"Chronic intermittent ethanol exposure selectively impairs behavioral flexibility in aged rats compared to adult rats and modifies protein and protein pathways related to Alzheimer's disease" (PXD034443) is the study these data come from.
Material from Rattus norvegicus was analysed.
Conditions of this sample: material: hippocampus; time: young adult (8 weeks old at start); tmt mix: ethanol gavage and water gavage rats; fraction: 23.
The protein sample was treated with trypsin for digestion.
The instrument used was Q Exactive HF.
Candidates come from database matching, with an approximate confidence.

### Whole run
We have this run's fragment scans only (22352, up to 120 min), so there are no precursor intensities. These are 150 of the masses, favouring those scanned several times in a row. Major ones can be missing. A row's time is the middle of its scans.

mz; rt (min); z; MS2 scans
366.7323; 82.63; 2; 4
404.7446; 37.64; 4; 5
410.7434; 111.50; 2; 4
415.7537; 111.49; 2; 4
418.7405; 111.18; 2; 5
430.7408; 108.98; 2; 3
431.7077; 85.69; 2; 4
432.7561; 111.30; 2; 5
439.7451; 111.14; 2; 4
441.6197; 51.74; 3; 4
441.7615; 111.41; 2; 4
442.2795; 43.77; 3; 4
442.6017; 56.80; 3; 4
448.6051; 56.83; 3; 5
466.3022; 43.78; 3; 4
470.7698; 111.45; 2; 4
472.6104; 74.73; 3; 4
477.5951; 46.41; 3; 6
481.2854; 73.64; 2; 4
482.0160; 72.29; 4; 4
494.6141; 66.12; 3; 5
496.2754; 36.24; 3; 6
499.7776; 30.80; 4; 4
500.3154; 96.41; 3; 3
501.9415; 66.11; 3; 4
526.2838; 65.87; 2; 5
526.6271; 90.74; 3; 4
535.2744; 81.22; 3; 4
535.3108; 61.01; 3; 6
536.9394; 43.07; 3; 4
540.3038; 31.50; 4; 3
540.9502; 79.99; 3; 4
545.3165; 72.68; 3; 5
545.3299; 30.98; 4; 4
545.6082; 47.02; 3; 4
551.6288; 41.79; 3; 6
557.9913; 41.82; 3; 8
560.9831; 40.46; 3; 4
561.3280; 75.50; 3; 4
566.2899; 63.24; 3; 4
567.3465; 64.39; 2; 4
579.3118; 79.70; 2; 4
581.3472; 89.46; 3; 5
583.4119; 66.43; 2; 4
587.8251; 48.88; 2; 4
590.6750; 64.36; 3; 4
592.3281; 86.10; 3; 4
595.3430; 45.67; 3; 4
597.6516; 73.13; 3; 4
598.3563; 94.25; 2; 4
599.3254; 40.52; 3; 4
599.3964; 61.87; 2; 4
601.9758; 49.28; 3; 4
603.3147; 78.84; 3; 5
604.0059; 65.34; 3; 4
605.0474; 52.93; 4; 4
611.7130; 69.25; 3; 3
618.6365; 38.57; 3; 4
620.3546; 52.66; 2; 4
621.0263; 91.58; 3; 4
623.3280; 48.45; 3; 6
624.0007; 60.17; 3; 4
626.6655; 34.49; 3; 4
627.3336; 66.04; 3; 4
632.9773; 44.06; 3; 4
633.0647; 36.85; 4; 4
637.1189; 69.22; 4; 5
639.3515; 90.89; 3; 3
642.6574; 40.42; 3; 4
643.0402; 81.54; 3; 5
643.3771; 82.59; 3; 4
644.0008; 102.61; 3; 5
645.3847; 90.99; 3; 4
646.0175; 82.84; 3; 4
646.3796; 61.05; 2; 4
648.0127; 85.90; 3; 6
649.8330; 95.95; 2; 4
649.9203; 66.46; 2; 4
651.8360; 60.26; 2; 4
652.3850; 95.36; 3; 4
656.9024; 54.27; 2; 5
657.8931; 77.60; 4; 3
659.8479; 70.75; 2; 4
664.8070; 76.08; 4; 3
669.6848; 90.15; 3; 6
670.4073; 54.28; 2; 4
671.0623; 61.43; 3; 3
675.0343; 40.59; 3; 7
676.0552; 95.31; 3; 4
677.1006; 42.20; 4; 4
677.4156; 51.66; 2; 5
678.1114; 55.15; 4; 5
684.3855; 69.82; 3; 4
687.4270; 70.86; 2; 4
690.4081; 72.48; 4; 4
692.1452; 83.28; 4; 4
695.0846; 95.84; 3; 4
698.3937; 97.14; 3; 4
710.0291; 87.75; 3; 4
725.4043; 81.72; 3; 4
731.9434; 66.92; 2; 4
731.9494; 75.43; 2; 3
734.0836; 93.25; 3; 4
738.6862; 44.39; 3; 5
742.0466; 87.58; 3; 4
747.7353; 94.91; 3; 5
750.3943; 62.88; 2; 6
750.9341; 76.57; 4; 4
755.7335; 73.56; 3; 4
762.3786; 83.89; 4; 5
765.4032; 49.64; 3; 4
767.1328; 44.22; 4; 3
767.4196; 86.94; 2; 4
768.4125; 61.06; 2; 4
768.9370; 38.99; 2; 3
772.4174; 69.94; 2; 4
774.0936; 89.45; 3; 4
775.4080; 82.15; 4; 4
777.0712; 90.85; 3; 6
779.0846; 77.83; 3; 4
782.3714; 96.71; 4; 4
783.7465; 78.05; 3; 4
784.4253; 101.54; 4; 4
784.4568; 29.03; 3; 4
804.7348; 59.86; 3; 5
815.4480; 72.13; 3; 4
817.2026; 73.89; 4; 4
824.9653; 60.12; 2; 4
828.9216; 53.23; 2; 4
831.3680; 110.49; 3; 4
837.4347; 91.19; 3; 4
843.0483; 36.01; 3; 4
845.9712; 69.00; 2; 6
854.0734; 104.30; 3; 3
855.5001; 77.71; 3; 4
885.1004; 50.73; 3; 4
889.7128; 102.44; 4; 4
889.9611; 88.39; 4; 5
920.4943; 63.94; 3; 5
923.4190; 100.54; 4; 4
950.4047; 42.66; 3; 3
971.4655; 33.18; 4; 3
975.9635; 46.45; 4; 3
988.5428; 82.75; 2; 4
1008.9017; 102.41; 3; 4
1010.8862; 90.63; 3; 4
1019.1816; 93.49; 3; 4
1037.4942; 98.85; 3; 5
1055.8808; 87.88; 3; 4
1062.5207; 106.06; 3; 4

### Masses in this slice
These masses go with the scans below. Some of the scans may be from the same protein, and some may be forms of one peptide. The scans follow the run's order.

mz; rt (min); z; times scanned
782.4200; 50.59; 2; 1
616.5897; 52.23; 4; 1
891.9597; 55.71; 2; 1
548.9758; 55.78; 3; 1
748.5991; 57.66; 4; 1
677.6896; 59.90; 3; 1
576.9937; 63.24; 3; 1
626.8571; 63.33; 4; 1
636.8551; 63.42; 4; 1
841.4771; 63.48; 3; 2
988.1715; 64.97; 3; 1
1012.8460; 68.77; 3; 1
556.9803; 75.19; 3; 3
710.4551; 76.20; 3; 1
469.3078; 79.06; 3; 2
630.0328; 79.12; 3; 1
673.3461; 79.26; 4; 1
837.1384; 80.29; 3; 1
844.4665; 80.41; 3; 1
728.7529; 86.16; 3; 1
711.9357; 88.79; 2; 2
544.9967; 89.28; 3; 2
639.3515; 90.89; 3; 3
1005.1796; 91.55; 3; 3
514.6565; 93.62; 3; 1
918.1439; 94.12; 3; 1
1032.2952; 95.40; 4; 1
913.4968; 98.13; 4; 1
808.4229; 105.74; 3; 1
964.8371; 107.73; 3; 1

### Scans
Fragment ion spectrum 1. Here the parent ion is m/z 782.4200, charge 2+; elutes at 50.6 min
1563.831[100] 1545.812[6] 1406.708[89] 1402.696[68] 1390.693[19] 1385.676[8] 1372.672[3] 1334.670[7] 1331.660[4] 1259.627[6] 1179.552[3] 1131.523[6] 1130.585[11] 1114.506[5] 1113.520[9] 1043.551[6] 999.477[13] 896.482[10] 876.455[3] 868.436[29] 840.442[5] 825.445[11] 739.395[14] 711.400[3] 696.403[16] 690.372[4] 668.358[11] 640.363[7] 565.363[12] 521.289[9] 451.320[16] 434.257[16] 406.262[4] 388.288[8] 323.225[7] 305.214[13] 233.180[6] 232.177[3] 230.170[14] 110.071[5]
Ranking:
1. [TMTpro]-ESFAEMNK[TMTpro], high
From: Cytochrome c oxidase subunit 4 isoform 1, mitochondrial (Cox4i1, P10888)
Peak annotations: {"intact tag": 305.21, "a1": 406.26, "b1": 434.26, "y1": 451.32, "b2": 521.29, "y2": 565.36, "a3": 640.36, "b3": 668.36, "y3": 696.40, "a4": 711.40, "b4": 739.40, "y4": 825.45, "a5": 840.44, "b5": 868.44, "y5": 896.48, "b6": 999.48, "y6": 1043.55, "b7": 1113.52, "y7": 1130.59, "precursor": 1563.83}

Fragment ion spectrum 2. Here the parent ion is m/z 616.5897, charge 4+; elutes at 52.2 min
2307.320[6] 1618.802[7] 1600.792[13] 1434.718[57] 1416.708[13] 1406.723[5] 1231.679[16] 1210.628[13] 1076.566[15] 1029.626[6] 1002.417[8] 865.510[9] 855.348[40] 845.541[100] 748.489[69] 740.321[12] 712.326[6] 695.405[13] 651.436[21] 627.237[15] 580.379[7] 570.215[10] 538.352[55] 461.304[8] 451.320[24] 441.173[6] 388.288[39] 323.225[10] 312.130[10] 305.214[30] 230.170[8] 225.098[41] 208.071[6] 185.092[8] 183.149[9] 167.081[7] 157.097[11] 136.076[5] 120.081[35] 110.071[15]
Ranking:
1. SHSEEGLDFK[TMTpro]PSPPLSK[TMTpro], high
From: Calmin (Clmn, A0A8I5ZQ75)
Peak annotations: {"imm(H)": 110.07, "imm(F)": 120.08, "PS-28 internal": 157.10, "PS-18 internal": 167.08, "PS internal": 185.09, "b2": 225.10, "intact tag": 305.21, "b3": 312.13, "b4": 441.17, "y1": 451.32, "y2": 538.35, "b5": 570.22, "FK[TMTpro] internal": 580.38, "b6": 627.24, "y3": 651.44, "DFK[TMTpro] internal": 695.41, "a7": 712.33, "b7": 740.32, "y4": 748.49, "y5": 845.54, "b8": 855.35, "b9": 1002.42, "y7": 1029.63, "a10": 1406.72, "b10-18": 1416.71, "b10": 1434.72, "b12-18": 1600.79, "b12": 1618.80}

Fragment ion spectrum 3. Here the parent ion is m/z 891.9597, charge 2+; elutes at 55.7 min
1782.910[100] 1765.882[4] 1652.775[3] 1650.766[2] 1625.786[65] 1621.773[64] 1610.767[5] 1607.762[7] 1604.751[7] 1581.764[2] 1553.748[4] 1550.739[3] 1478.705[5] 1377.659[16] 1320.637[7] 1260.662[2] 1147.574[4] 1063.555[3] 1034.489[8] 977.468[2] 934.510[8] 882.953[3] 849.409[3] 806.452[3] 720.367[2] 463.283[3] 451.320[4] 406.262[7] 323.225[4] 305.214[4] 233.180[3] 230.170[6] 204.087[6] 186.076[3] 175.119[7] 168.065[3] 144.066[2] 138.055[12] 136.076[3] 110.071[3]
Ranking:
1. [TMTpro]-TGPC[Carbamidomethyl]EQGLLNAYR, high
From: FERM domain-containing protein 8 (Frmd8, Q5U2R3)
Peak annotations: {"imm(Y)": 136.08, "y1": 175.12, "intact tag": 305.21, "b1": 406.26, "b2": 463.28, "b4": 720.37, "y7": 806.45, "b5": 849.41, "precursor-18^2+": 882.95, "y8": 934.51, "b6": 977.47, "b7": 1034.49, "y9": 1063.56, "b8": 1147.57, "b9": 1260.66, "y11": 1320.64, "y12": 1377.66, "precursor": 1782.91}

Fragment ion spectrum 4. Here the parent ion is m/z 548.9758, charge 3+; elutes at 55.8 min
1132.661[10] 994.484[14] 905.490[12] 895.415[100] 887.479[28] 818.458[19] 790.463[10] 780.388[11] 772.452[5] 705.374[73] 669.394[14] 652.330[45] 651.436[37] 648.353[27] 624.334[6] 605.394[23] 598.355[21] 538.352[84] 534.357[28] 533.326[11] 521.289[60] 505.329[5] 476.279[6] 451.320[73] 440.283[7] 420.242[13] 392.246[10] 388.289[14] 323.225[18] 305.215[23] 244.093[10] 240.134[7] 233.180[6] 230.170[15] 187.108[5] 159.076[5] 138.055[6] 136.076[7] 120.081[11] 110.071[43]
Ranking:
1. [TMTpro]-DIDGLSAAM[Oxidation]K[TMTpro], high
From: Mitochondrial potassium channel (Ccdc51, Q5PPN7)
Peak annotations: {"intact tag": 305.22, "a1": 392.25, "b1": 420.24, "y1": 451.32, "a2": 505.33, "b2": 533.33, "y2-64": 534.36, "y2": 598.36, "y3-64": 605.39, "b3": 648.35, "y3": 669.39, "b4": 705.37, "a5": 790.46, "b5": 818.46, "b6-18": 887.48, "b6": 905.49}
Probably co-isolated: [TMTpro]-SEMQDVISK[TMTpro] (3+), giving b2 521.29, y2 538.35, y3 651.44, b3 652.33, b4 780.39, b5 895.42, b6 994.48

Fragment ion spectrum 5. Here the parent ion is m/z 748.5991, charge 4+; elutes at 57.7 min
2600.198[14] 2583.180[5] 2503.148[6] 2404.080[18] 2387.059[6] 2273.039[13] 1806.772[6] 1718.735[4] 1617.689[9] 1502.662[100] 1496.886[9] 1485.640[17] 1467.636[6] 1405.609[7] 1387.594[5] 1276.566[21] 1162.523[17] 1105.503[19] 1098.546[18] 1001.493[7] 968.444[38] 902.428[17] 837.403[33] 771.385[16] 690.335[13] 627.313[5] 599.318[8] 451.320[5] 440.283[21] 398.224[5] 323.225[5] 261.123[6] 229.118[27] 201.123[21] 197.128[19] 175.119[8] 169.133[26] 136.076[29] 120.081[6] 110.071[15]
Ranking:
1. [TMTpro]-VEYPVMYSTDPENGHMFNC[Carbamidomethyl]IQR, high
From: Microsomal glutathione S-transferase 3 (Mgst3, D4ADS4)
Peak annotations: {"imm(H)": 110.07, "imm(F)": 120.08, "imm(Y)": 136.08, "PV-28 internal": 169.13, "y1": 175.12, "PV internal": 197.13, "YP internal": 261.12, "y5": 690.34, "y6": 837.40, "y7": 968.44, "y8": 1105.50, "y9": 1162.52, "y10": 1276.57, "y11-18": 1387.59, "y11": 1405.61, "y12-17": 1485.64, "y12": 1502.66, "y13": 1617.69, "y14": 1718.74}

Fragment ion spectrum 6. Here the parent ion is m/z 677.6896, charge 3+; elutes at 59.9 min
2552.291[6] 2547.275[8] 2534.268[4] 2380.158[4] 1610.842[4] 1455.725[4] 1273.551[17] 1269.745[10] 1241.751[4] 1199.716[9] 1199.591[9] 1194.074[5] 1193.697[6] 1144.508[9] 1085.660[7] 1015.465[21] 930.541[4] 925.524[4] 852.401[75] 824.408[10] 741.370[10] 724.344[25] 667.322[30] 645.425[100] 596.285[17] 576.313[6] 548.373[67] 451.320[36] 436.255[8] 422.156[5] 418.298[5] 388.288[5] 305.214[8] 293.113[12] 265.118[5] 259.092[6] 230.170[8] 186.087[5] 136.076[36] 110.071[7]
Ranking:
1. [TMTpro]-MC[Carbamidomethyl]AGQYEELPPK[TMTpro], high
From: Metabotropic glycine receptor (Gpr158, D4A6L0)
Peak annotations: {"imm(Y)": 136.08, "GQ internal": 186.09, "EE internal": 259.09, "YE-28 internal": 265.12, "YE internal": 293.11, "intact tag": 305.21, "YEE internal": 422.16, "b1": 436.26, "y1": 451.32, "y2": 548.37, "b2": 596.29, "y3": 645.43, "b3": 667.32, "b4": 724.34, "a5": 824.41, "b5": 852.40, "b6": 1015.47, "b7": 1144.51, "b8": 1273.55}

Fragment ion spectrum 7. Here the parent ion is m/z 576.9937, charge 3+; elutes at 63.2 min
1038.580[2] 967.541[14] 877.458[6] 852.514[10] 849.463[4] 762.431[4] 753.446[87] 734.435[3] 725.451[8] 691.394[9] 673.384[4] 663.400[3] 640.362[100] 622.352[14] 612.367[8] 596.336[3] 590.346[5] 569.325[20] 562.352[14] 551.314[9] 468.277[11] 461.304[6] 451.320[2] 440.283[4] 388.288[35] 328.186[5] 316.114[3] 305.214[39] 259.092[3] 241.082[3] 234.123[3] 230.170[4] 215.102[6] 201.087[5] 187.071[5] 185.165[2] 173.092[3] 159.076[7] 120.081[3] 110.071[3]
Ranking:
1. [TMTpro]-YTALVDAEE[Dehydrated]K[TMTpro], fairly high
2. [TMTpro]-YTALVDAE[Dehydrated]EK[TMTpro], very low
The site of the modification is ambiguous.
From: ATP synthase peripheral stalk subunit d, mitochondrial (Atp5pd, P31399)
Peak annotations for the first candidate: {"DA-28 internal": 159.08, "TA internal": 173.09, "DA internal": 187.07, "AE internal": 201.09, "VD internal": 215.10, "EE[Dehydrated] internal": 241.08, "intact tag": 305.21, "DAE internal": 316.11, "LVD internal": 328.19, "a1": 440.28, "y1": 451.32, "b1": 468.28, "b2-18": 551.31, "y2": 562.35, "b2": 569.33, "a3": 612.37, "b3-18": 622.35, "b3": 640.36, "y3-18": 673.38, "y3": 691.39, "a4": 725.45, "b4": 753.45, "y4": 762.43, "b5": 852.51, "y5": 877.46, "b6": 967.54, "b7": 1038.58}

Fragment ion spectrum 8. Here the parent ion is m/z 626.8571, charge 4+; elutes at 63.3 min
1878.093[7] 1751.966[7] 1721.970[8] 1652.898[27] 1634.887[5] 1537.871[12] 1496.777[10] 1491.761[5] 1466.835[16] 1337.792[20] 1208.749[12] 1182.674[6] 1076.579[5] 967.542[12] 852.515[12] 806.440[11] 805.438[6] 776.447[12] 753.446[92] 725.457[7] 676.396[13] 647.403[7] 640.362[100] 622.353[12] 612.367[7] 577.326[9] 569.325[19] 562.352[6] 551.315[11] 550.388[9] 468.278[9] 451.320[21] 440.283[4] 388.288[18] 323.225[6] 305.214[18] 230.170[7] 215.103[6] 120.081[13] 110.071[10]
Relative to scan 7, this peptide measures about 775.44 Da heavier. Shared peaks include that scan's b1, b2, b3, b4, b5, b6 and y1. Shifted by that mass: scan 7's y2 to 1337.79 (y6 here), y3 to 1466.84 (y7 here), y4 to 1537.87 (y8 here), y5 to 1652.90 (y9 here).
Ranking:
1. [TMTpro]-YTALVDAEEK[TMTpro]ED[Dehydrated]VK[TMTpro], fairly high
From: ATP synthase peripheral stalk subunit d, mitochondrial (Atp5pd, P31399)
Peak annotations: {"VD internal": 215.10, "intact tag": 305.21, "a1": 440.28, "y1": 451.32, "b1": 468.28, "y2": 550.39, "b2-18": 551.32, "EK[TMTpro] internal": 562.35, "b2": 569.33, "a3": 612.37, "y11^3+": 622.35, "b3": 640.36, "y3": 647.40, "b4": 753.45, "y4": 776.45, "b5": 852.52, "b6": 967.54, "y5": 1208.75, "y6": 1337.79, "y7": 1466.84, "y8": 1537.87, "y9-18": 1634.89, "y9": 1652.90, "y10": 1751.97}

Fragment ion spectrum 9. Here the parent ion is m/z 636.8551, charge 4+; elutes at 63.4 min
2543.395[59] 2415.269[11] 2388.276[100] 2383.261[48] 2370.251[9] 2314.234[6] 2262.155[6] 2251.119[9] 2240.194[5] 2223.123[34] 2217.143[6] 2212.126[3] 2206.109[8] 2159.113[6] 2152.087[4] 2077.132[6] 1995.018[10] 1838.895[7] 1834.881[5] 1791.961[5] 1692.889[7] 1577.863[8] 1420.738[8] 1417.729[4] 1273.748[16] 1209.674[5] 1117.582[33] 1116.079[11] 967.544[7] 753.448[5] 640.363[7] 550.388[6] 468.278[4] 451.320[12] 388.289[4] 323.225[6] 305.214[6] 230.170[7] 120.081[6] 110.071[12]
Ranking:
1. [TMTpro]-YTALVDAEEK[TMTpro]EDVK[TMTpro], carrying a sodium ion in place of a proton (+21.982 Da) at an undetermined site, low
From: ATP synthase peripheral stalk subunit d, mitochondrial (Atp5pd, P31399), if the peptide is right
Peak annotations: {"intact tag": 305.21, "y1": 451.32, "b1": 468.28, "y2": 550.39, "b3": 640.36, "b4": 753.45, "b6": 967.54, "y8": 1577.86, "y9": 1692.89, "y10": 1791.96, "b12": 1995.02, "y13": 2077.13}

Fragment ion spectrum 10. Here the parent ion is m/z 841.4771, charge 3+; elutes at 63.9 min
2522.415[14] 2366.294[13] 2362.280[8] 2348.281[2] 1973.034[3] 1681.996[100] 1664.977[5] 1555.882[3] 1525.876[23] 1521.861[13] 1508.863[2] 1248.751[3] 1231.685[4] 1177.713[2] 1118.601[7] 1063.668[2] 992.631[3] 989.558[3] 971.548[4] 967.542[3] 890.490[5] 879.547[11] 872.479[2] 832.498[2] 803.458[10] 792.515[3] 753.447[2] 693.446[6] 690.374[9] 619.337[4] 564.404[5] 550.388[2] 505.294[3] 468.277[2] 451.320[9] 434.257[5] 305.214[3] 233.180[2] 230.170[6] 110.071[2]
Compared with scan 8, this peptide measures about 18.01 Da heavier. Shared peaks include scan 8's b1, b4, b6, y1 and y2. Shifted by that mass: that scan's y8 to 1555.88.
Ranking:
1. [TMTpro]-YTALVDAEEK[TMTpro]EDVK[TMTpro], fairly high
From: ATP synthase peripheral stalk subunit d, mitochondrial (Atp5pd, P31399)
Peak annotations: {"intact tag": 305.21, "y1": 451.32, "b1": 468.28, "y2": 550.39, "b4": 753.45, "b6": 967.54, "y8": 1555.88, "b12": 1973.03, "precursor": 2522.42}

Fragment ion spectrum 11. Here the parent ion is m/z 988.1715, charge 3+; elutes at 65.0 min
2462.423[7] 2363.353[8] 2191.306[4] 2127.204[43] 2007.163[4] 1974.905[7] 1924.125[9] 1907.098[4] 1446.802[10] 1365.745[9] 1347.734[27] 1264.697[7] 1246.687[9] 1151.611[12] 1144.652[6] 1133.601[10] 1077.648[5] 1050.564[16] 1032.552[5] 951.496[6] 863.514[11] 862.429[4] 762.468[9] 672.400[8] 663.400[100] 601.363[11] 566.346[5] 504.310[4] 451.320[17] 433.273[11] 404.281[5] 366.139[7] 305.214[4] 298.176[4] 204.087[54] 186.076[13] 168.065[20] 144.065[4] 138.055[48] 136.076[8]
Ranking:
1. [TMTpro]-VNETVTITVPDK[TMTpro] with an N-glycan of about 1038 Da, composition not settled, fairly high
From: Lysosome-associated membrane glycoprotein 2 (Lamp2, P17046)
Peak annotations: {"ox HexNAc fragment": 138.06, "ox HexNAc fragment": 144.07, "ox HexNAc-2H2O": 168.07, "ox HexNAc-H2O": 186.08, "ox HexNAc": 204.09, "TVP internal": 298.18, "intact tag": 305.21, "ox HexHexNAc": 366.14, "b1": 404.28, "y1": 451.32, "y2": 566.35, "y3": 663.40, "y4": 762.47, "y5": 863.51, "y7": 1077.65, "b8-18": 1144.65, "Y0": 1924.13, "Y1": 2127.20}

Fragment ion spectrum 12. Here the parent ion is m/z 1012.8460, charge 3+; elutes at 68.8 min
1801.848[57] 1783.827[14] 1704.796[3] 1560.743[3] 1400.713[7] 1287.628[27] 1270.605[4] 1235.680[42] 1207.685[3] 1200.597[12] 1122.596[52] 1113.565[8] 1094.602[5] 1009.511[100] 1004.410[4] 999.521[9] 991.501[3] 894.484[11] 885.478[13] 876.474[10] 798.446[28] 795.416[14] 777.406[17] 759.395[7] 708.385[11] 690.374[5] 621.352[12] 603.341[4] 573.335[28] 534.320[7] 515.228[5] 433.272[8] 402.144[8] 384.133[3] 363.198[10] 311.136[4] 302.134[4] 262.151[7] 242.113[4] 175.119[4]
Ranking:
1. [TMTpro]-QTSSSVDIIPGSC[Carbamidomethyl]ISSNNSPQPLTSR, high
From: Metabotropic glycine receptor (Gpr158, D4A6L0)
Peak annotations: {"y1": 175.12, "PGS internal": 242.11, "y2": 262.15, "SVD internal": 302.13, "y3": 363.20, "PGSC[Carbamidomethyl] internal": 402.14, "b1": 433.27, "PGSC[Carbamidomethyl]I internal": 515.23, "b2": 534.32, "y5": 573.34, "b3-18": 603.34, "b3": 621.35, "b4-18": 690.37, "b4": 708.39, "b5-18": 777.41, "b5": 795.42, "y7": 798.45, "b6-18": 876.47, "y8": 885.48, "b6": 894.48, "b7-18": 991.50, "y9": 999.52, "b7": 1009.51, "a8": 1094.60, "y10": 1113.57, "b8": 1122.60, "y11": 1200.60, "a9": 1207.69, "b9": 1235.68, "y12-17": 1270.61, "y12": 1287.63, "y13": 1400.71, "y14": 1560.74, "y16": 1704.80, "y17-18": 1783.83, "y17": 1801.85}

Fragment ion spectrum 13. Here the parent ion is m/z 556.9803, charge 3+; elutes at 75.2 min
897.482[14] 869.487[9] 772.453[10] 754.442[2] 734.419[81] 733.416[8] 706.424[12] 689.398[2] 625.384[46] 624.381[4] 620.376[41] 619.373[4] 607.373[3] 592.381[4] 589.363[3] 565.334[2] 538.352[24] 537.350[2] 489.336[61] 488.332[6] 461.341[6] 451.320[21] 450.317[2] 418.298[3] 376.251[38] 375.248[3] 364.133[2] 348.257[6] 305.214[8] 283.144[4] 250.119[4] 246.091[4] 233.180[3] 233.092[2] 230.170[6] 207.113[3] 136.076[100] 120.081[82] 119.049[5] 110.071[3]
Ranking:
1. [TMTpro]-AIMNYFSSK[TMTpro], high
From: Glutathione S-transferase A6 (Gsta6, Q6AXY0)
Peak annotations: {"imm(F)": 120.08, "imm(Y)": 136.08, "MN internal": 246.09, "intact tag": 305.21, "a1": 348.26, "b1": 376.25, "y1": 451.32, "a2": 461.34, "b2": 489.34, "y2": 538.35, "a3": 592.38, "y3-18": 607.37, "b3": 620.38, "y3": 625.38, "a4": 706.42, "b4": 734.42, "y4-18": 754.44, "y4": 772.45, "a5": 869.49, "b5": 897.48}

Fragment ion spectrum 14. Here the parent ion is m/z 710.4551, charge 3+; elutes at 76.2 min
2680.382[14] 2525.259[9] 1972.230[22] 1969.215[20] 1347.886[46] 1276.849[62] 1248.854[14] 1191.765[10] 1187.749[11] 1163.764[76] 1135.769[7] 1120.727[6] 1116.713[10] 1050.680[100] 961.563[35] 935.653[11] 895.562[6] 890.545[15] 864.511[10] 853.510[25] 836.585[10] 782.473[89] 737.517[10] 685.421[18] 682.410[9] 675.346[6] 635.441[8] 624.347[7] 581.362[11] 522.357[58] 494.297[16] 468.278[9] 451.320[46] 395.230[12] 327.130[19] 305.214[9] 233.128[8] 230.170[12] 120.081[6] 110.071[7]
Ranking:
1. [TMTpro]-K[TMTpro]VVDLLAPYAK[TMTpro], high
From: ATP synthase F(1) complex catalytic subunit beta, mitochondrial (Atp5f1b, P10719)
Peak annotations: {"intact tag": 305.21, "y1": 451.32, "y2": 522.36, "y3": 685.42, "b1": 737.52, "y4": 782.47, "b2": 836.59, "y5": 853.51, "b3": 935.65, "b4": 1050.68, "a5": 1135.77, "b5": 1163.76, "a6": 1248.85, "b6": 1276.85, "b7": 1347.89}

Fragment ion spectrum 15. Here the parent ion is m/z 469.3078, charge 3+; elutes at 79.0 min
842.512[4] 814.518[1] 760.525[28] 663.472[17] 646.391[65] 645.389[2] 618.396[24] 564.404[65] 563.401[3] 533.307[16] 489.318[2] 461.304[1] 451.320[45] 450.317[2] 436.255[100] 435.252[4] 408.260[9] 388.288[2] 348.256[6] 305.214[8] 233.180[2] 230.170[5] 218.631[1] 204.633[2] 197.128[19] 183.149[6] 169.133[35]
Ranking:
1. [TMTpro]-MPIPVIK[TMTpro], high
From: Fumarate hydratase, mitochondrial (Fh, P14408)
Peak annotations: {"PV-28 internal": 169.13, "PV internal": 197.13, "intact tag": 305.21, "a1": 408.26, "b1": 436.26, "y1": 451.32, "b2": 533.31, "y2": 564.40, "a3": 618.40, "b3": 646.39, "y3": 663.47, "y4": 760.53, "a5": 814.52, "b5": 842.51}

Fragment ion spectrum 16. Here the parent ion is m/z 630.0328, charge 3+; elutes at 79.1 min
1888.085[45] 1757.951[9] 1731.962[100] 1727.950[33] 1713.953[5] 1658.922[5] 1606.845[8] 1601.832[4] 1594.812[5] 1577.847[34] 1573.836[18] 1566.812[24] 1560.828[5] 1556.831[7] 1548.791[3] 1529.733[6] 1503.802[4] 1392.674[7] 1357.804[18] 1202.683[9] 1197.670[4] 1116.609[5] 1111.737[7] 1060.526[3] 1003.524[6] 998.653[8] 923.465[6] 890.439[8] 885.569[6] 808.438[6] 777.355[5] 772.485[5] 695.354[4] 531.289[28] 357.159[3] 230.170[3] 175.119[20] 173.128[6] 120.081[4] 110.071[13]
Ranking: no reliable match

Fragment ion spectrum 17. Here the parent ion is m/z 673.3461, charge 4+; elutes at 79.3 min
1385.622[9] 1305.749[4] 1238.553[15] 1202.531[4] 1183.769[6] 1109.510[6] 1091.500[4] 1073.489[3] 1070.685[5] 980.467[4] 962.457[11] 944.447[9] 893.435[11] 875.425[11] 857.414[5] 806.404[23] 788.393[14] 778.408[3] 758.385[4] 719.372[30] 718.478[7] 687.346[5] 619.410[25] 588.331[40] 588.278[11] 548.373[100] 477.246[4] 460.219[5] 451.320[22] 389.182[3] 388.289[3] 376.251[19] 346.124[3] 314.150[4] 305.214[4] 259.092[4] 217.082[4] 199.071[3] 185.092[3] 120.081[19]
Ranking:
1. [TMTpro]-APDMSSSEEFPSFGAQVAPK[TMTpro], high
From: a variant or close relative of Vigilin (Hdlbp, Q9Z1A6)
Peak annotations: {"imm(F)": 120.08, "PS internal": 185.09, "SE-18 internal": 199.07, "SE internal": 217.08, "EE internal": 259.09, "intact tag": 305.21, "SEE internal": 346.12, "b1": 376.25, "PSFG internal": 389.18, "y1": 451.32, "PSFGA internal": 460.22, "y2": 548.37, "PSFGAQ internal": 588.28, "b3": 588.33, "y3": 619.41, "y4": 718.48, "b4": 719.37, "a5": 778.41, "b5-18": 788.39, "b5": 806.40, "b6-18": 875.43, "b6": 893.44, "b7-18": 962.46, "b7": 980.47, "b8-18": 1091.50, "b8": 1109.51, "b9": 1238.55, "y10": 1305.75, "b10": 1385.62}

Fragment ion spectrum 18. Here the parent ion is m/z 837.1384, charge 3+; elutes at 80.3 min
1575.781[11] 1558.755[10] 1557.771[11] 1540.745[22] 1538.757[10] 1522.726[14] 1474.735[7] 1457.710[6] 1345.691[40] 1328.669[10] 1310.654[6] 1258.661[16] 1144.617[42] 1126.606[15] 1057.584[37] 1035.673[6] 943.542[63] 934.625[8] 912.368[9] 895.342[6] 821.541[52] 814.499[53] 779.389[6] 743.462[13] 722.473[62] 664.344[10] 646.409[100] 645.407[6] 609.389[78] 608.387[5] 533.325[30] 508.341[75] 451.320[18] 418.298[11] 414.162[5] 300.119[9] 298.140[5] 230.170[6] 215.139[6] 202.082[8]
Ranking:
1. [TMTpro]-IDLPAENSNSETIVITGK[TMTpro], high
From: Vigilin (Hdlbp, Q9Z1A6)
Peak annotations: {"NS internal": 202.08, "TI internal": 215.14, "PAE internal": 298.14, "b1": 418.30, "y1": 451.32, "y2": 508.34, "b2": 533.33, "y3": 609.39, "b3": 646.41, "y4": 722.47, "b4": 743.46, "b5": 814.50, "y5": 821.54, "y6": 934.63, "b6": 943.54, "y7": 1035.67, "b7": 1057.58, "b8-18": 1126.61, "b8": 1144.62, "b9": 1258.66, "b10-17": 1328.67, "b10": 1345.69, "b11-17": 1457.71, "b11": 1474.74, "b12-18": 1557.77, "b12-17": 1558.76, "b12": 1575.78}

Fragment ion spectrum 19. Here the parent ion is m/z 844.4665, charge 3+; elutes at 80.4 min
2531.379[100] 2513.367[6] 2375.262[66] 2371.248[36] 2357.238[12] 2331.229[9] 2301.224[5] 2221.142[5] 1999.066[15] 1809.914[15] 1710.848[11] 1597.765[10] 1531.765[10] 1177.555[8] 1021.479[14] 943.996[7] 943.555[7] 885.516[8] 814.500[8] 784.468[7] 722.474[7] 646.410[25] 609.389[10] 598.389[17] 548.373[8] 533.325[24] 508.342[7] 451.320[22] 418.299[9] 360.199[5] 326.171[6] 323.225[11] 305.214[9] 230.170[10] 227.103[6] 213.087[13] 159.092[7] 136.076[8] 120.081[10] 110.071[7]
Compared with scan 18, the neutral mass is about 21.98 Da heavier. The peaks in common include that scan's b1, b2, b3, b5, y1, y2, y3 and y4. Moved by the same mass: that scan's b12 to 1597.77.
Ranking:
1. [TMTpro]-IDLPAENSNSETIVITGK[TMTpro] plus a sodium ion in place of a proton (+21.982 Da), site not determined, fairly high
From: Vigilin (Hdlbp, Q9Z1A6)
Peak annotations: {"intact tag": 305.21, "DLP internal": 326.17, "b1": 418.30, "y1": 451.32, "y2": 508.34, "b2": 533.33, "y3": 609.39, "b3": 646.41, "y4": 722.47, "b5": 814.50, "b12": 1597.77, "b13": 1710.85, "b14": 1809.91, "y16": 1999.07, "precursor": 2531.38}

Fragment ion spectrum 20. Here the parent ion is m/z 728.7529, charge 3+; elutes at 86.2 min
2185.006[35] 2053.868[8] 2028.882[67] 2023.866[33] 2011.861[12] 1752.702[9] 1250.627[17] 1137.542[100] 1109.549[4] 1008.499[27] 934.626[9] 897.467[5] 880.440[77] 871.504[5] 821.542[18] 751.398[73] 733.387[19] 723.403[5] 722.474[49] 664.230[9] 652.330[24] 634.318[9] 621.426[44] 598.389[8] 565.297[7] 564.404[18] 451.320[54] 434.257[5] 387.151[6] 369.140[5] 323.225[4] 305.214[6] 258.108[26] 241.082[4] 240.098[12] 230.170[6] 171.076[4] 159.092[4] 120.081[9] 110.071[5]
Ranking:
1. [TMTpro]-EMSVEQEILVTGIK[TMTpro], high
From: ATP synthase F(1) complex catalytic subunit beta, mitochondrial (Atp5f1b, P10719)
Peak annotations: {"EQ-18 internal": 240.10, "EQ internal": 258.11, "intact tag": 305.21, "EQE-18 internal": 369.14, "EQE internal": 387.15, "b1": 434.26, "y1": 451.32, "y2": 564.40, "b2": 565.30, "y3": 621.43, "b3-18": 634.32, "b3": 652.33, "y4": 722.47, "a4": 723.40, "b4-18": 733.39, "b4": 751.40, "y5": 821.54, "b5": 880.44, "y6": 934.63, "b6": 1008.50, "a7": 1109.55, "b7": 1137.54, "b8": 1250.63}

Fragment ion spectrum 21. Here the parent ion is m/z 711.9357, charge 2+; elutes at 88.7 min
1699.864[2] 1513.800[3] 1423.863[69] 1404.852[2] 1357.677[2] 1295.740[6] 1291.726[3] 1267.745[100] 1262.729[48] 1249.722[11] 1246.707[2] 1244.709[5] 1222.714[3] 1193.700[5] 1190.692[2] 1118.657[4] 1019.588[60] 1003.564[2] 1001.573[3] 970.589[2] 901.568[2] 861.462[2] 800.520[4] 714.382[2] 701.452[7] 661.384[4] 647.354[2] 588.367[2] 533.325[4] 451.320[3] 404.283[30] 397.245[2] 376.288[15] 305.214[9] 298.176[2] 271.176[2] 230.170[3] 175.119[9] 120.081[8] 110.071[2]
Ranking:
1. [TMTpro]-VPSLVTSFIR, high
From: Glutathione S-transferase omega-1 (Gsto1, Q9Z339)
Peak annotations: {"imm(F)": 120.08, "y1": 175.12, "y2-17": 271.18, "PSL internal": 298.18, "intact tag": 305.21, "a1": 376.29, "PSLV internal": 397.25, "b1": 404.28, "b3": 588.37, "b4": 701.45, "b5": 800.52, "b6": 901.57, "b7-18": 970.59, "y9-18": 1001.57, "y9": 1019.59}

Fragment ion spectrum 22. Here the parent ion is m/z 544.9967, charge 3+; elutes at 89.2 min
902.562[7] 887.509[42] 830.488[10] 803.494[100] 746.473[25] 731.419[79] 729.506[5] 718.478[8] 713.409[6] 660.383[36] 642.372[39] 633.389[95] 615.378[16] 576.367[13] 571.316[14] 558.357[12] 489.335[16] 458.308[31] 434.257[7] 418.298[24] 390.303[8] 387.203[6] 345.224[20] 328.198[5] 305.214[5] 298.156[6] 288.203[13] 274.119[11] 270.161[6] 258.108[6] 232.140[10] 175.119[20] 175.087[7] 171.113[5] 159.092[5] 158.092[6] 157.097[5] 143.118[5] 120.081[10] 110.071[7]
Ranking:
1. [TMTpro]-IASGLGVAW[Oxidation]IIGR, fairly high
From: Microsomal glutathione S-transferase 3 (Mgst3, D4ADS4)
Peak annotations: {"GL-28 internal": 143.12, "GV internal": 157.10, "y1-17": 158.09, "imm(W)": 159.09, "GL internal": 171.11, "y1": 175.12, "y2": 232.14, "AW[Oxidation] internal": 274.12, "intact tag": 305.21, "y3-17": 328.20, "y3": 345.22, "AW[Oxidation]I internal": 387.20, "a1": 390.30, "b1": 418.30, "y4": 458.31, "b2": 489.34, "b3-18": 558.36, "b3": 576.37, "b4-18": 615.38, "b4": 633.39, "y5": 660.38, "a5": 718.48, "y6": 731.42, "b5": 746.47, "b6": 803.49, "y7": 830.49, "y8": 887.51, "b7": 902.56}

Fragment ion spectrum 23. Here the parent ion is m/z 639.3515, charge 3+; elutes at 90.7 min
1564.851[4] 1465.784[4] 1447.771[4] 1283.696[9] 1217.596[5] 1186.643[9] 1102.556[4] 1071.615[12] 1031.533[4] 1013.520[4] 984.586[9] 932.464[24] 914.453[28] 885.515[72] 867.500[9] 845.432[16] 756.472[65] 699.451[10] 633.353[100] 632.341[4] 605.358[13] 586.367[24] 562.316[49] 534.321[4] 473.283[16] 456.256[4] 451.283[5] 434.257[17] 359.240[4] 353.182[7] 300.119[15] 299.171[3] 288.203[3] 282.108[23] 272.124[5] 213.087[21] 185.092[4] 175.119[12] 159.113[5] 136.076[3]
Ranking:
1. [TMTpro]-EQAPDSVEGLLNALR, high
From: CYFIP related Rac1 interactor A (Cyria, A6HAQ2)
Peak annotations: {"y1": 175.12, "PD-28 internal": 185.09, "PD internal": 213.09, "PDS-18 internal": 282.11, "y2": 288.20, "LNA internal": 299.17, "PDS internal": 300.12, "y3": 359.24, "b1": 434.26, "y4-17": 456.26, "y4": 473.28, "a2": 534.32, "b2": 562.32, "y5": 586.37, "a3": 605.36, "b3": 633.35, "y6": 699.45, "y7": 756.47, "b5": 845.43, "y8-18": 867.50, "y8": 885.52, "b6-18": 914.45, "b6": 932.46, "y9": 984.59, "b7-18": 1013.52, "b7": 1031.53, "y10": 1071.62, "y11": 1186.64, "b9": 1217.60, "y12": 1283.70}

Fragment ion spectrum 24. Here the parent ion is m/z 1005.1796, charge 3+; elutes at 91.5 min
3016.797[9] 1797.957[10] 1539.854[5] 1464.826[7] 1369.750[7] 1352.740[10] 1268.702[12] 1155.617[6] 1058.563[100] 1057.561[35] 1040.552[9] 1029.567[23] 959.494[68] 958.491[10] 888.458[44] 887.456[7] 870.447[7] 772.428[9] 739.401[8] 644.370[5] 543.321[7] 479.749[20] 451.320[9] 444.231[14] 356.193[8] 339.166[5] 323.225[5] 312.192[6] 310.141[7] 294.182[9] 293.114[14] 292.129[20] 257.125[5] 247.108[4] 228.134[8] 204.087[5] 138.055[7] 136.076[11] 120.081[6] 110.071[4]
Ranking:
1. [TMTpro]-THTQDAVPLTLGQEFSGYVQQVQY, fairly high
From: Fumarate hydratase, mitochondrial (Fh, P14408)
Peak annotations: {"imm(H)": 110.07, "imm(F)": 120.08, "imm(Y)": 136.08, "y2-18": 292.13, "y2-17": 293.11, "PLT-18 internal": 294.18, "y2": 310.14, "PLT internal": 312.19, "VQQ internal": 356.19, "b5^2+": 444.23, "b6^2+": 479.75, "b2": 543.32, "b3": 644.37, "b4": 772.43, "b5": 887.46, "b6": 958.49, "a7": 1029.57, "b7": 1057.56}

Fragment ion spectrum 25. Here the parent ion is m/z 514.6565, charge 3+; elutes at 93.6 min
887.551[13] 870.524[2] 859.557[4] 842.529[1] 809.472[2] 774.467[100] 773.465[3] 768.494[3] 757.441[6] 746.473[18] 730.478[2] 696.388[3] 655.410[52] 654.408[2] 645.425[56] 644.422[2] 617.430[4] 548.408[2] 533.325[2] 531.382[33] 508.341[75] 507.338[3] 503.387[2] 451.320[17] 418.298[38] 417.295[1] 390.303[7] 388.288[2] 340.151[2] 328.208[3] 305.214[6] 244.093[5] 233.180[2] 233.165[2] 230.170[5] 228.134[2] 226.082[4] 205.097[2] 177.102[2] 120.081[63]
Ranking:
1. [TMTpro]-LLNELFGK[TMTpro], high
From: Adenylate cyclase type 1 (Adcy1, A0ABK0LB28)
Peak annotations: {"imm(F)": 120.08, "FG-28 internal": 177.10, "FG internal": 205.10, "NE-18 internal": 226.08, "LN internal": 228.13, "NE internal": 244.09, "intact tag": 305.21, "y3^2+": 328.21, "a1": 390.30, "b1": 418.30, "y1": 451.32, "a2": 503.39, "y2": 508.34, "b2": 531.38, "a3": 617.43, "b3": 645.43, "y3": 655.41, "a4": 746.47, "b4-17": 757.44, "y4": 768.49, "b4": 774.47, "a5": 859.56, "b5-17": 870.52, "b5": 887.55}

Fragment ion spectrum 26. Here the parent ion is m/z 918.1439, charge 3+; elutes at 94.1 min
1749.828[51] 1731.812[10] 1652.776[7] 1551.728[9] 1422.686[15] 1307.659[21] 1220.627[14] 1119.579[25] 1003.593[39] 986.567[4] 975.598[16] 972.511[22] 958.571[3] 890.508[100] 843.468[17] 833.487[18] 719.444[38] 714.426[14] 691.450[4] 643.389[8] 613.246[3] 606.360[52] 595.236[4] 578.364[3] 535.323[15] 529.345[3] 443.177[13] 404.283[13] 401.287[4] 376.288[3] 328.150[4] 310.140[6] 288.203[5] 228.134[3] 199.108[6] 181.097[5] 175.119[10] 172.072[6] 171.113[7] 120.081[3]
Ranking:
1. [TMTpro]-VMAINGIPTEDSTFEEANQLLR, high
From: Glutamate receptor-interacting protein 1 (Grip1, P97879)
Peak annotations: {"imm(F)": 120.08, "GI internal": 171.11, "NG internal": 172.07, "y1": 175.12, "PT-18 internal": 181.10, "PT internal": 199.11, "IN internal": 228.13, "y2": 288.20, "PTE-18 internal": 310.14, "PTE internal": 328.15, "a1": 376.29, "y3": 401.29, "b1": 404.28, "PTED internal": 443.18, "y4": 529.35, "b2": 535.32, "a3": 578.36, "b3": 606.36, "y5": 643.39, "a4": 691.45, "y6": 714.43, "b4": 719.44, "b5": 833.49, "y7": 843.47, "b6": 890.51, "y8": 972.51, "a7": 975.60, "b7-17": 986.57, "b7": 1003.59, "y9": 1119.58, "y10": 1220.63, "y11": 1307.66, "y12": 1422.69, "y13": 1551.73, "y14": 1652.78, "y15-18": 1731.81, "y15": 1749.83}

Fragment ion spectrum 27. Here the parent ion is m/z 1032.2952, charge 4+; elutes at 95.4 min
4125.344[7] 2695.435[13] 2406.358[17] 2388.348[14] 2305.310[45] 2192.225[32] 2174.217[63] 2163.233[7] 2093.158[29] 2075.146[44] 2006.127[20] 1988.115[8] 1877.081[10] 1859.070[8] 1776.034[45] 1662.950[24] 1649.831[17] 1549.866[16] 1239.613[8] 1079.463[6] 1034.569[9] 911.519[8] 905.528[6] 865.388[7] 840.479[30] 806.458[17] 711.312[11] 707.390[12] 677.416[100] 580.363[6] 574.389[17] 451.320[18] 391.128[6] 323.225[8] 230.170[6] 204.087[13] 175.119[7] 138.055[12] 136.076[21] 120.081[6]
Ranking:
1. [TMTpro]-GLVPVLENTQGHLITESVITC[Carbamidomethyl]EYLDEAYPEK[TMTpro], high
From: Glutathione S-transferase omega-1 (Gsto1, Q9Z339)
Peak annotations: {"imm(Y)": 136.08, "TC[Carbamidomethyl]E internal": 391.13, "y1": 451.32, "b3": 574.39, "y2": 580.36, "y3": 677.42, "y4": 840.48, "y5": 911.52, "b12": 1549.87, "b13": 1662.95, "b14": 1776.03, "b15-18": 1859.07, "b15": 1877.08, "b16-18": 1988.12, "b16": 2006.13, "b17-18": 2075.15, "b17": 2093.16, "b18-18": 2174.22, "b18": 2192.23, "b19": 2305.31, "b20-18": 2388.35, "b20": 2406.36, "b22": 2695.44}

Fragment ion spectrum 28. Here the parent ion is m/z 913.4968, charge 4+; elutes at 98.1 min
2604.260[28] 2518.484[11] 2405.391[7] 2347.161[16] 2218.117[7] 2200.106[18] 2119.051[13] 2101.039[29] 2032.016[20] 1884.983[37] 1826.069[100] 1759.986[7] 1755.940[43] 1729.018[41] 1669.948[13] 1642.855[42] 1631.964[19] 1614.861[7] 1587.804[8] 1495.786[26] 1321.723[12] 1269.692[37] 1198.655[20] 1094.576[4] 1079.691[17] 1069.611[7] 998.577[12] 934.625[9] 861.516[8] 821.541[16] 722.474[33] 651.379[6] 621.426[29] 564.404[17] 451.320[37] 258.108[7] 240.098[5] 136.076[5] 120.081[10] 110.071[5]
Against scan 20, this peptide measures about 1466.72 Da heavier. The peaks in common include that scan's y1, y2, y3, y4, y5 and y6. Shifted by that mass: that scan's b2 to 2032.02 (b15 here), b3 to 2119.05 (b16 here), b4 to 2218.12 (b17 here), b5 to 2347.16 (b18 here), b7 to 2604.26 (b20 here).
Ranking:
1. [TMTpro]-QFAPIHAEAPEFIEM[Oxidation]SVEQEILVTGIK[TMTpro], high
From: ATP synthase F(1) complex catalytic subunit beta, mitochondrial (Atp5f1b, P10719)
Peak annotations: {"imm(H)": 110.07, "imm(F)": 120.08, "EQ-18 internal": 240.10, "EQ internal": 258.11, "y1": 451.32, "y2": 564.40, "y3": 621.43, "b3": 651.38, "y4": 722.47, "y5": 821.54, "b5": 861.52, "y6": 934.63, "b6": 998.58, "b7": 1069.61, "b8": 1198.66, "b9": 1269.69, "b11": 1495.79, "a12": 1614.86, "b12": 1642.86, "b13": 1755.94, "b14": 1884.98, "b15": 2032.02, "b16-18": 2101.04, "b16": 2119.05, "b17-18": 2200.11, "b17": 2218.12, "b18": 2347.16, "b20": 2604.26}

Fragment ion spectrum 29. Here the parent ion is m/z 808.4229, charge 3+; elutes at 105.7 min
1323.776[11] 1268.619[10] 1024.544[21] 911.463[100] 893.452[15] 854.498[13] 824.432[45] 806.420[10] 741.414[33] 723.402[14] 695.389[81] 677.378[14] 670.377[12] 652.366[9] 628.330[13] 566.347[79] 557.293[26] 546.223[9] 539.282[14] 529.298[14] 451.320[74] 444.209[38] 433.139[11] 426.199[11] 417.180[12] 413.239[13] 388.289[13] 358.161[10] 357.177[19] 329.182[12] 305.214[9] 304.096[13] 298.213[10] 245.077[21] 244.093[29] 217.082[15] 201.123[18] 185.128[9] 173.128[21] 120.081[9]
Ranking:
1. SLQDIIAILGMDELSEEDK[TMTpro], high
From: ATP synthase F(1) complex catalytic subunit beta, mitochondrial (Atp5f1b, P10719)
Peak annotations: {"a2": 173.13, "IA internal": 185.13, "b2": 201.12, "SE internal": 217.08, "QD internal": 244.09, "DE internal": 245.08, "IIA internal": 298.21, "GMD internal": 304.10, "intact tag": 305.21, "b3": 329.18, "LQD internal": 357.18, "DEL internal": 358.16, "DIIA internal": 413.24, "LGMD internal": 417.18, "b4-18": 426.20, "GMDE internal": 433.14, "b4": 444.21, "y1": 451.32, "a5": 529.30, "b5-18": 539.28, "b5": 557.29, "y2": 566.35, "b6-18": 652.37, "b6": 670.38, "y3-18": 677.38, "y3": 695.39, "b7-18": 723.40, "b7": 741.41, "y4-18": 806.42, "y4": 824.43, "b8": 854.50, "y5-18": 893.45, "y5": 911.46, "y6": 1024.54, "y8": 1268.62}

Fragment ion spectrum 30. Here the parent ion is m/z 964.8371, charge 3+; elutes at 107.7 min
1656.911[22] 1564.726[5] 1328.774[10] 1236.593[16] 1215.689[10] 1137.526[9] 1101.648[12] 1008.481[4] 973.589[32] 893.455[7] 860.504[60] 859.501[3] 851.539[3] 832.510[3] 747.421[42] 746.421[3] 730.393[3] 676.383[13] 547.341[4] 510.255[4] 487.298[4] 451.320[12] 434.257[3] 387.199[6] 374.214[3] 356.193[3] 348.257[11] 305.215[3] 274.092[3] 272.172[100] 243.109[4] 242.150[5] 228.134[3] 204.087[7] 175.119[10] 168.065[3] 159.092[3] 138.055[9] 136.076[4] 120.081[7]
Ranking:
1. [TMTpro]-ELEALIQNLDNVVEDYMLVDPR, high
From: Vigilin (Hdlbp, Q9Z1A6)
Peak annotations: {"imm(Y)": 136.08, "y1": 175.12, "NL internal": 228.13, "IQ internal": 242.15, "QN internal": 243.11, "y2": 272.17, "intact tag": 305.22, "IQN internal": 356.19, "y3": 387.20, "b1": 434.26, "b2": 547.34, "b3": 676.38, "y6": 730.39, "b4": 747.42, "a5": 832.51, "b5": 860.50, "y7": 893.46, "b6": 973.59, "y8": 1008.48, "b7": 1101.65, "y9": 1137.53, "b8": 1215.69, "y10": 1236.59, "b9": 1328.77, "y13": 1564.73, "b12": 1656.91}

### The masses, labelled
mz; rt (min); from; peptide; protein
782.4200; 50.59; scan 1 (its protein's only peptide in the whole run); [TMTpro]-ESFAEMNK[TMTpro]; Cox4i1 (rests on one peptide)
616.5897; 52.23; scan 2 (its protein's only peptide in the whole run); SHSEEGLDFK[TMTpro]PSPPLSK[TMTpro]; Clmn (rests on one peptide)
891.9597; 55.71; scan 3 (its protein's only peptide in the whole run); [TMTpro]-TGPC[Carbamidomethyl]EQGLLNAYR; Frmd8 (rests on one peptide)
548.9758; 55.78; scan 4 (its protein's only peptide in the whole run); [TMTpro]-DIDGLSAAM[Oxidation]K[TMTpro]; Ccdc51 (rests on one peptide)
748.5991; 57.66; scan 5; [TMTpro]-VEYPVMYSTDPENGHMFNC[Carbamidomethyl]IQR; Mgst3
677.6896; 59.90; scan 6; [TMTpro]-MC[Carbamidomethyl]AGQYEELPPK[TMTpro]; Gpr158
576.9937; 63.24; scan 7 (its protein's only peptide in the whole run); [TMTpro]-YTALVDAEE[Dehydrated]K[TMTpro] (site uncertain); Atp5pd (rests on one peptide)
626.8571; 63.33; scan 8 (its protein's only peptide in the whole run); [TMTpro]-YTALVDAEEK[TMTpro]ED[Dehydrated]VK[TMTpro]; Atp5pd (rests on one peptide)
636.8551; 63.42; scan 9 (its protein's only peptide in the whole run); [TMTpro]-YTALVDAEEK[TMTpro]EDVK[TMTpro] with a sodium ion in place of a proton (+21.982 Da) (unlocalised) (only a guess); Atp5pd, if the peptide is right (rests on one peptide)
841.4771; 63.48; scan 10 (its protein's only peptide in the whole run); [TMTpro]-YTALVDAEEK[TMTpro]EDVK[TMTpro]; Atp5pd (rests on one peptide)
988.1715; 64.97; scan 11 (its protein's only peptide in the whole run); [TMTpro]-VNETVTITVPDK[TMTpro], glycosylated (about 1038 Da of glycan, composition uncertain); Lamp2 (rests on one peptide)
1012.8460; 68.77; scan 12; [TMTpro]-QTSSSVDIIPGSC[Carbamidomethyl]ISSNNSPQPLTSR; Gpr158
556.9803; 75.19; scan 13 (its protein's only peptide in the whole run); [TMTpro]-AIMNYFSSK[TMTpro]; Gsta6 (rests on one peptide)
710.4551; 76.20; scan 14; [TMTpro]-K[TMTpro]VVDLLAPYAK[TMTpro]; Atp5f1b
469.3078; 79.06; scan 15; [TMTpro]-MPIPVIK[TMTpro]; Fh
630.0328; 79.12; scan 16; not assigned; -
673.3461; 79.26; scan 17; [TMTpro]-APDMSSSEEFPSFGAQVAPK[TMTpro]; a variant or close relative of Hdlbp
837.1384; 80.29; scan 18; [TMTpro]-IDLPAENSNSETIVITGK[TMTpro]; Hdlbp
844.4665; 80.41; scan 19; [TMTpro]-IDLPAENSNSETIVITGK[TMTpro] plus a sodium ion in place of a proton (+21.982 Da), site not determined; Hdlbp
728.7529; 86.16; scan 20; [TMTpro]-EMSVEQEILVTGIK[TMTpro]; Atp5f1b
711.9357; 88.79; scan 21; [TMTpro]-VPSLVTSFIR; Gsto1
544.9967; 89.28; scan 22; [TMTpro]-IASGLGVAW[Oxidation]IIGR; Mgst3
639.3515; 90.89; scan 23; [TMTpro]-EQAPDSVEGLLNALR; Cyria
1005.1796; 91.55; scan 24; [TMTpro]-THTQDAVPLTLGQEFSGYVQQVQY; Fh
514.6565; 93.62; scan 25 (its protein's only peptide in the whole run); [TMTpro]-LLNELFGK[TMTpro]; Adcy1 (rests on one peptide)
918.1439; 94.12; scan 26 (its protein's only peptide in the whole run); [TMTpro]-VMAINGIPTEDSTFEEANQLLR; Grip1 (rests on one peptide)
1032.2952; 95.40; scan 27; [TMTpro]-GLVPVLENTQGHLITESVITC[Carbamidomethyl]EYLDEAYPEK[TMTpro]; Gsto1
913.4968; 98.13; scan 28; [TMTpro]-QFAPIHAEAPEFIEM[Oxidation]SVEQEILVTGIK[TMTpro]; Atp5f1b
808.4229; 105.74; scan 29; SLQDIIAILGMDELSEEDK[TMTpro]; Atp5f1b
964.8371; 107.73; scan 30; [TMTpro]-ELEALIQNLDNVVEDYMLVDPR; Hdlbp

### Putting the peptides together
- Scans 5 and 22: 2 peptides of Microsomal glutathione S-transferase 3 (Mgst3, D4ADS4). These scans cover residues 107-128 and 154-166 of its 221 residues.
- Scans 6 and 12: 2 peptides of Metabotropic glycine receptor (Gpr158, D4A6L0). These scans cover residues 1108-1119 and 1139-1164 of its 1202 residues.
- Scans 7, 8 and 10: 2 peptides of ATP synthase peripheral stalk subunit d, mitochondrial (Atp5pd, P31399). These scans cover residues 86-99 of its 161 residues. Scan 9 may belong here too.
- Scans 14, 20, 28 and 29: 4 peptides of ATP synthase F(1) complex catalytic subunit beta, mitochondrial (Atp5f1b, P10719). These scans cover residues 162-198 and 433-451 of its 529 residues.
- Scans 15 and 24: 2 peptides of Fumarate hydratase, mitochondrial (Fh, P14408). These scans cover residues 85-91 and 231-254 of its 507 residues.
- Scans 17, 18, 19 and 30: 3 peptides of Vigilin (Hdlbp, Q9Z1A6) or of its close relatives.
- Scans 21 and 27: 2 peptides of Glutathione S-transferase omega-1 (Gsto1, Q9Z339). These scans cover residues 70-100 and 123-132 of its 241 residues.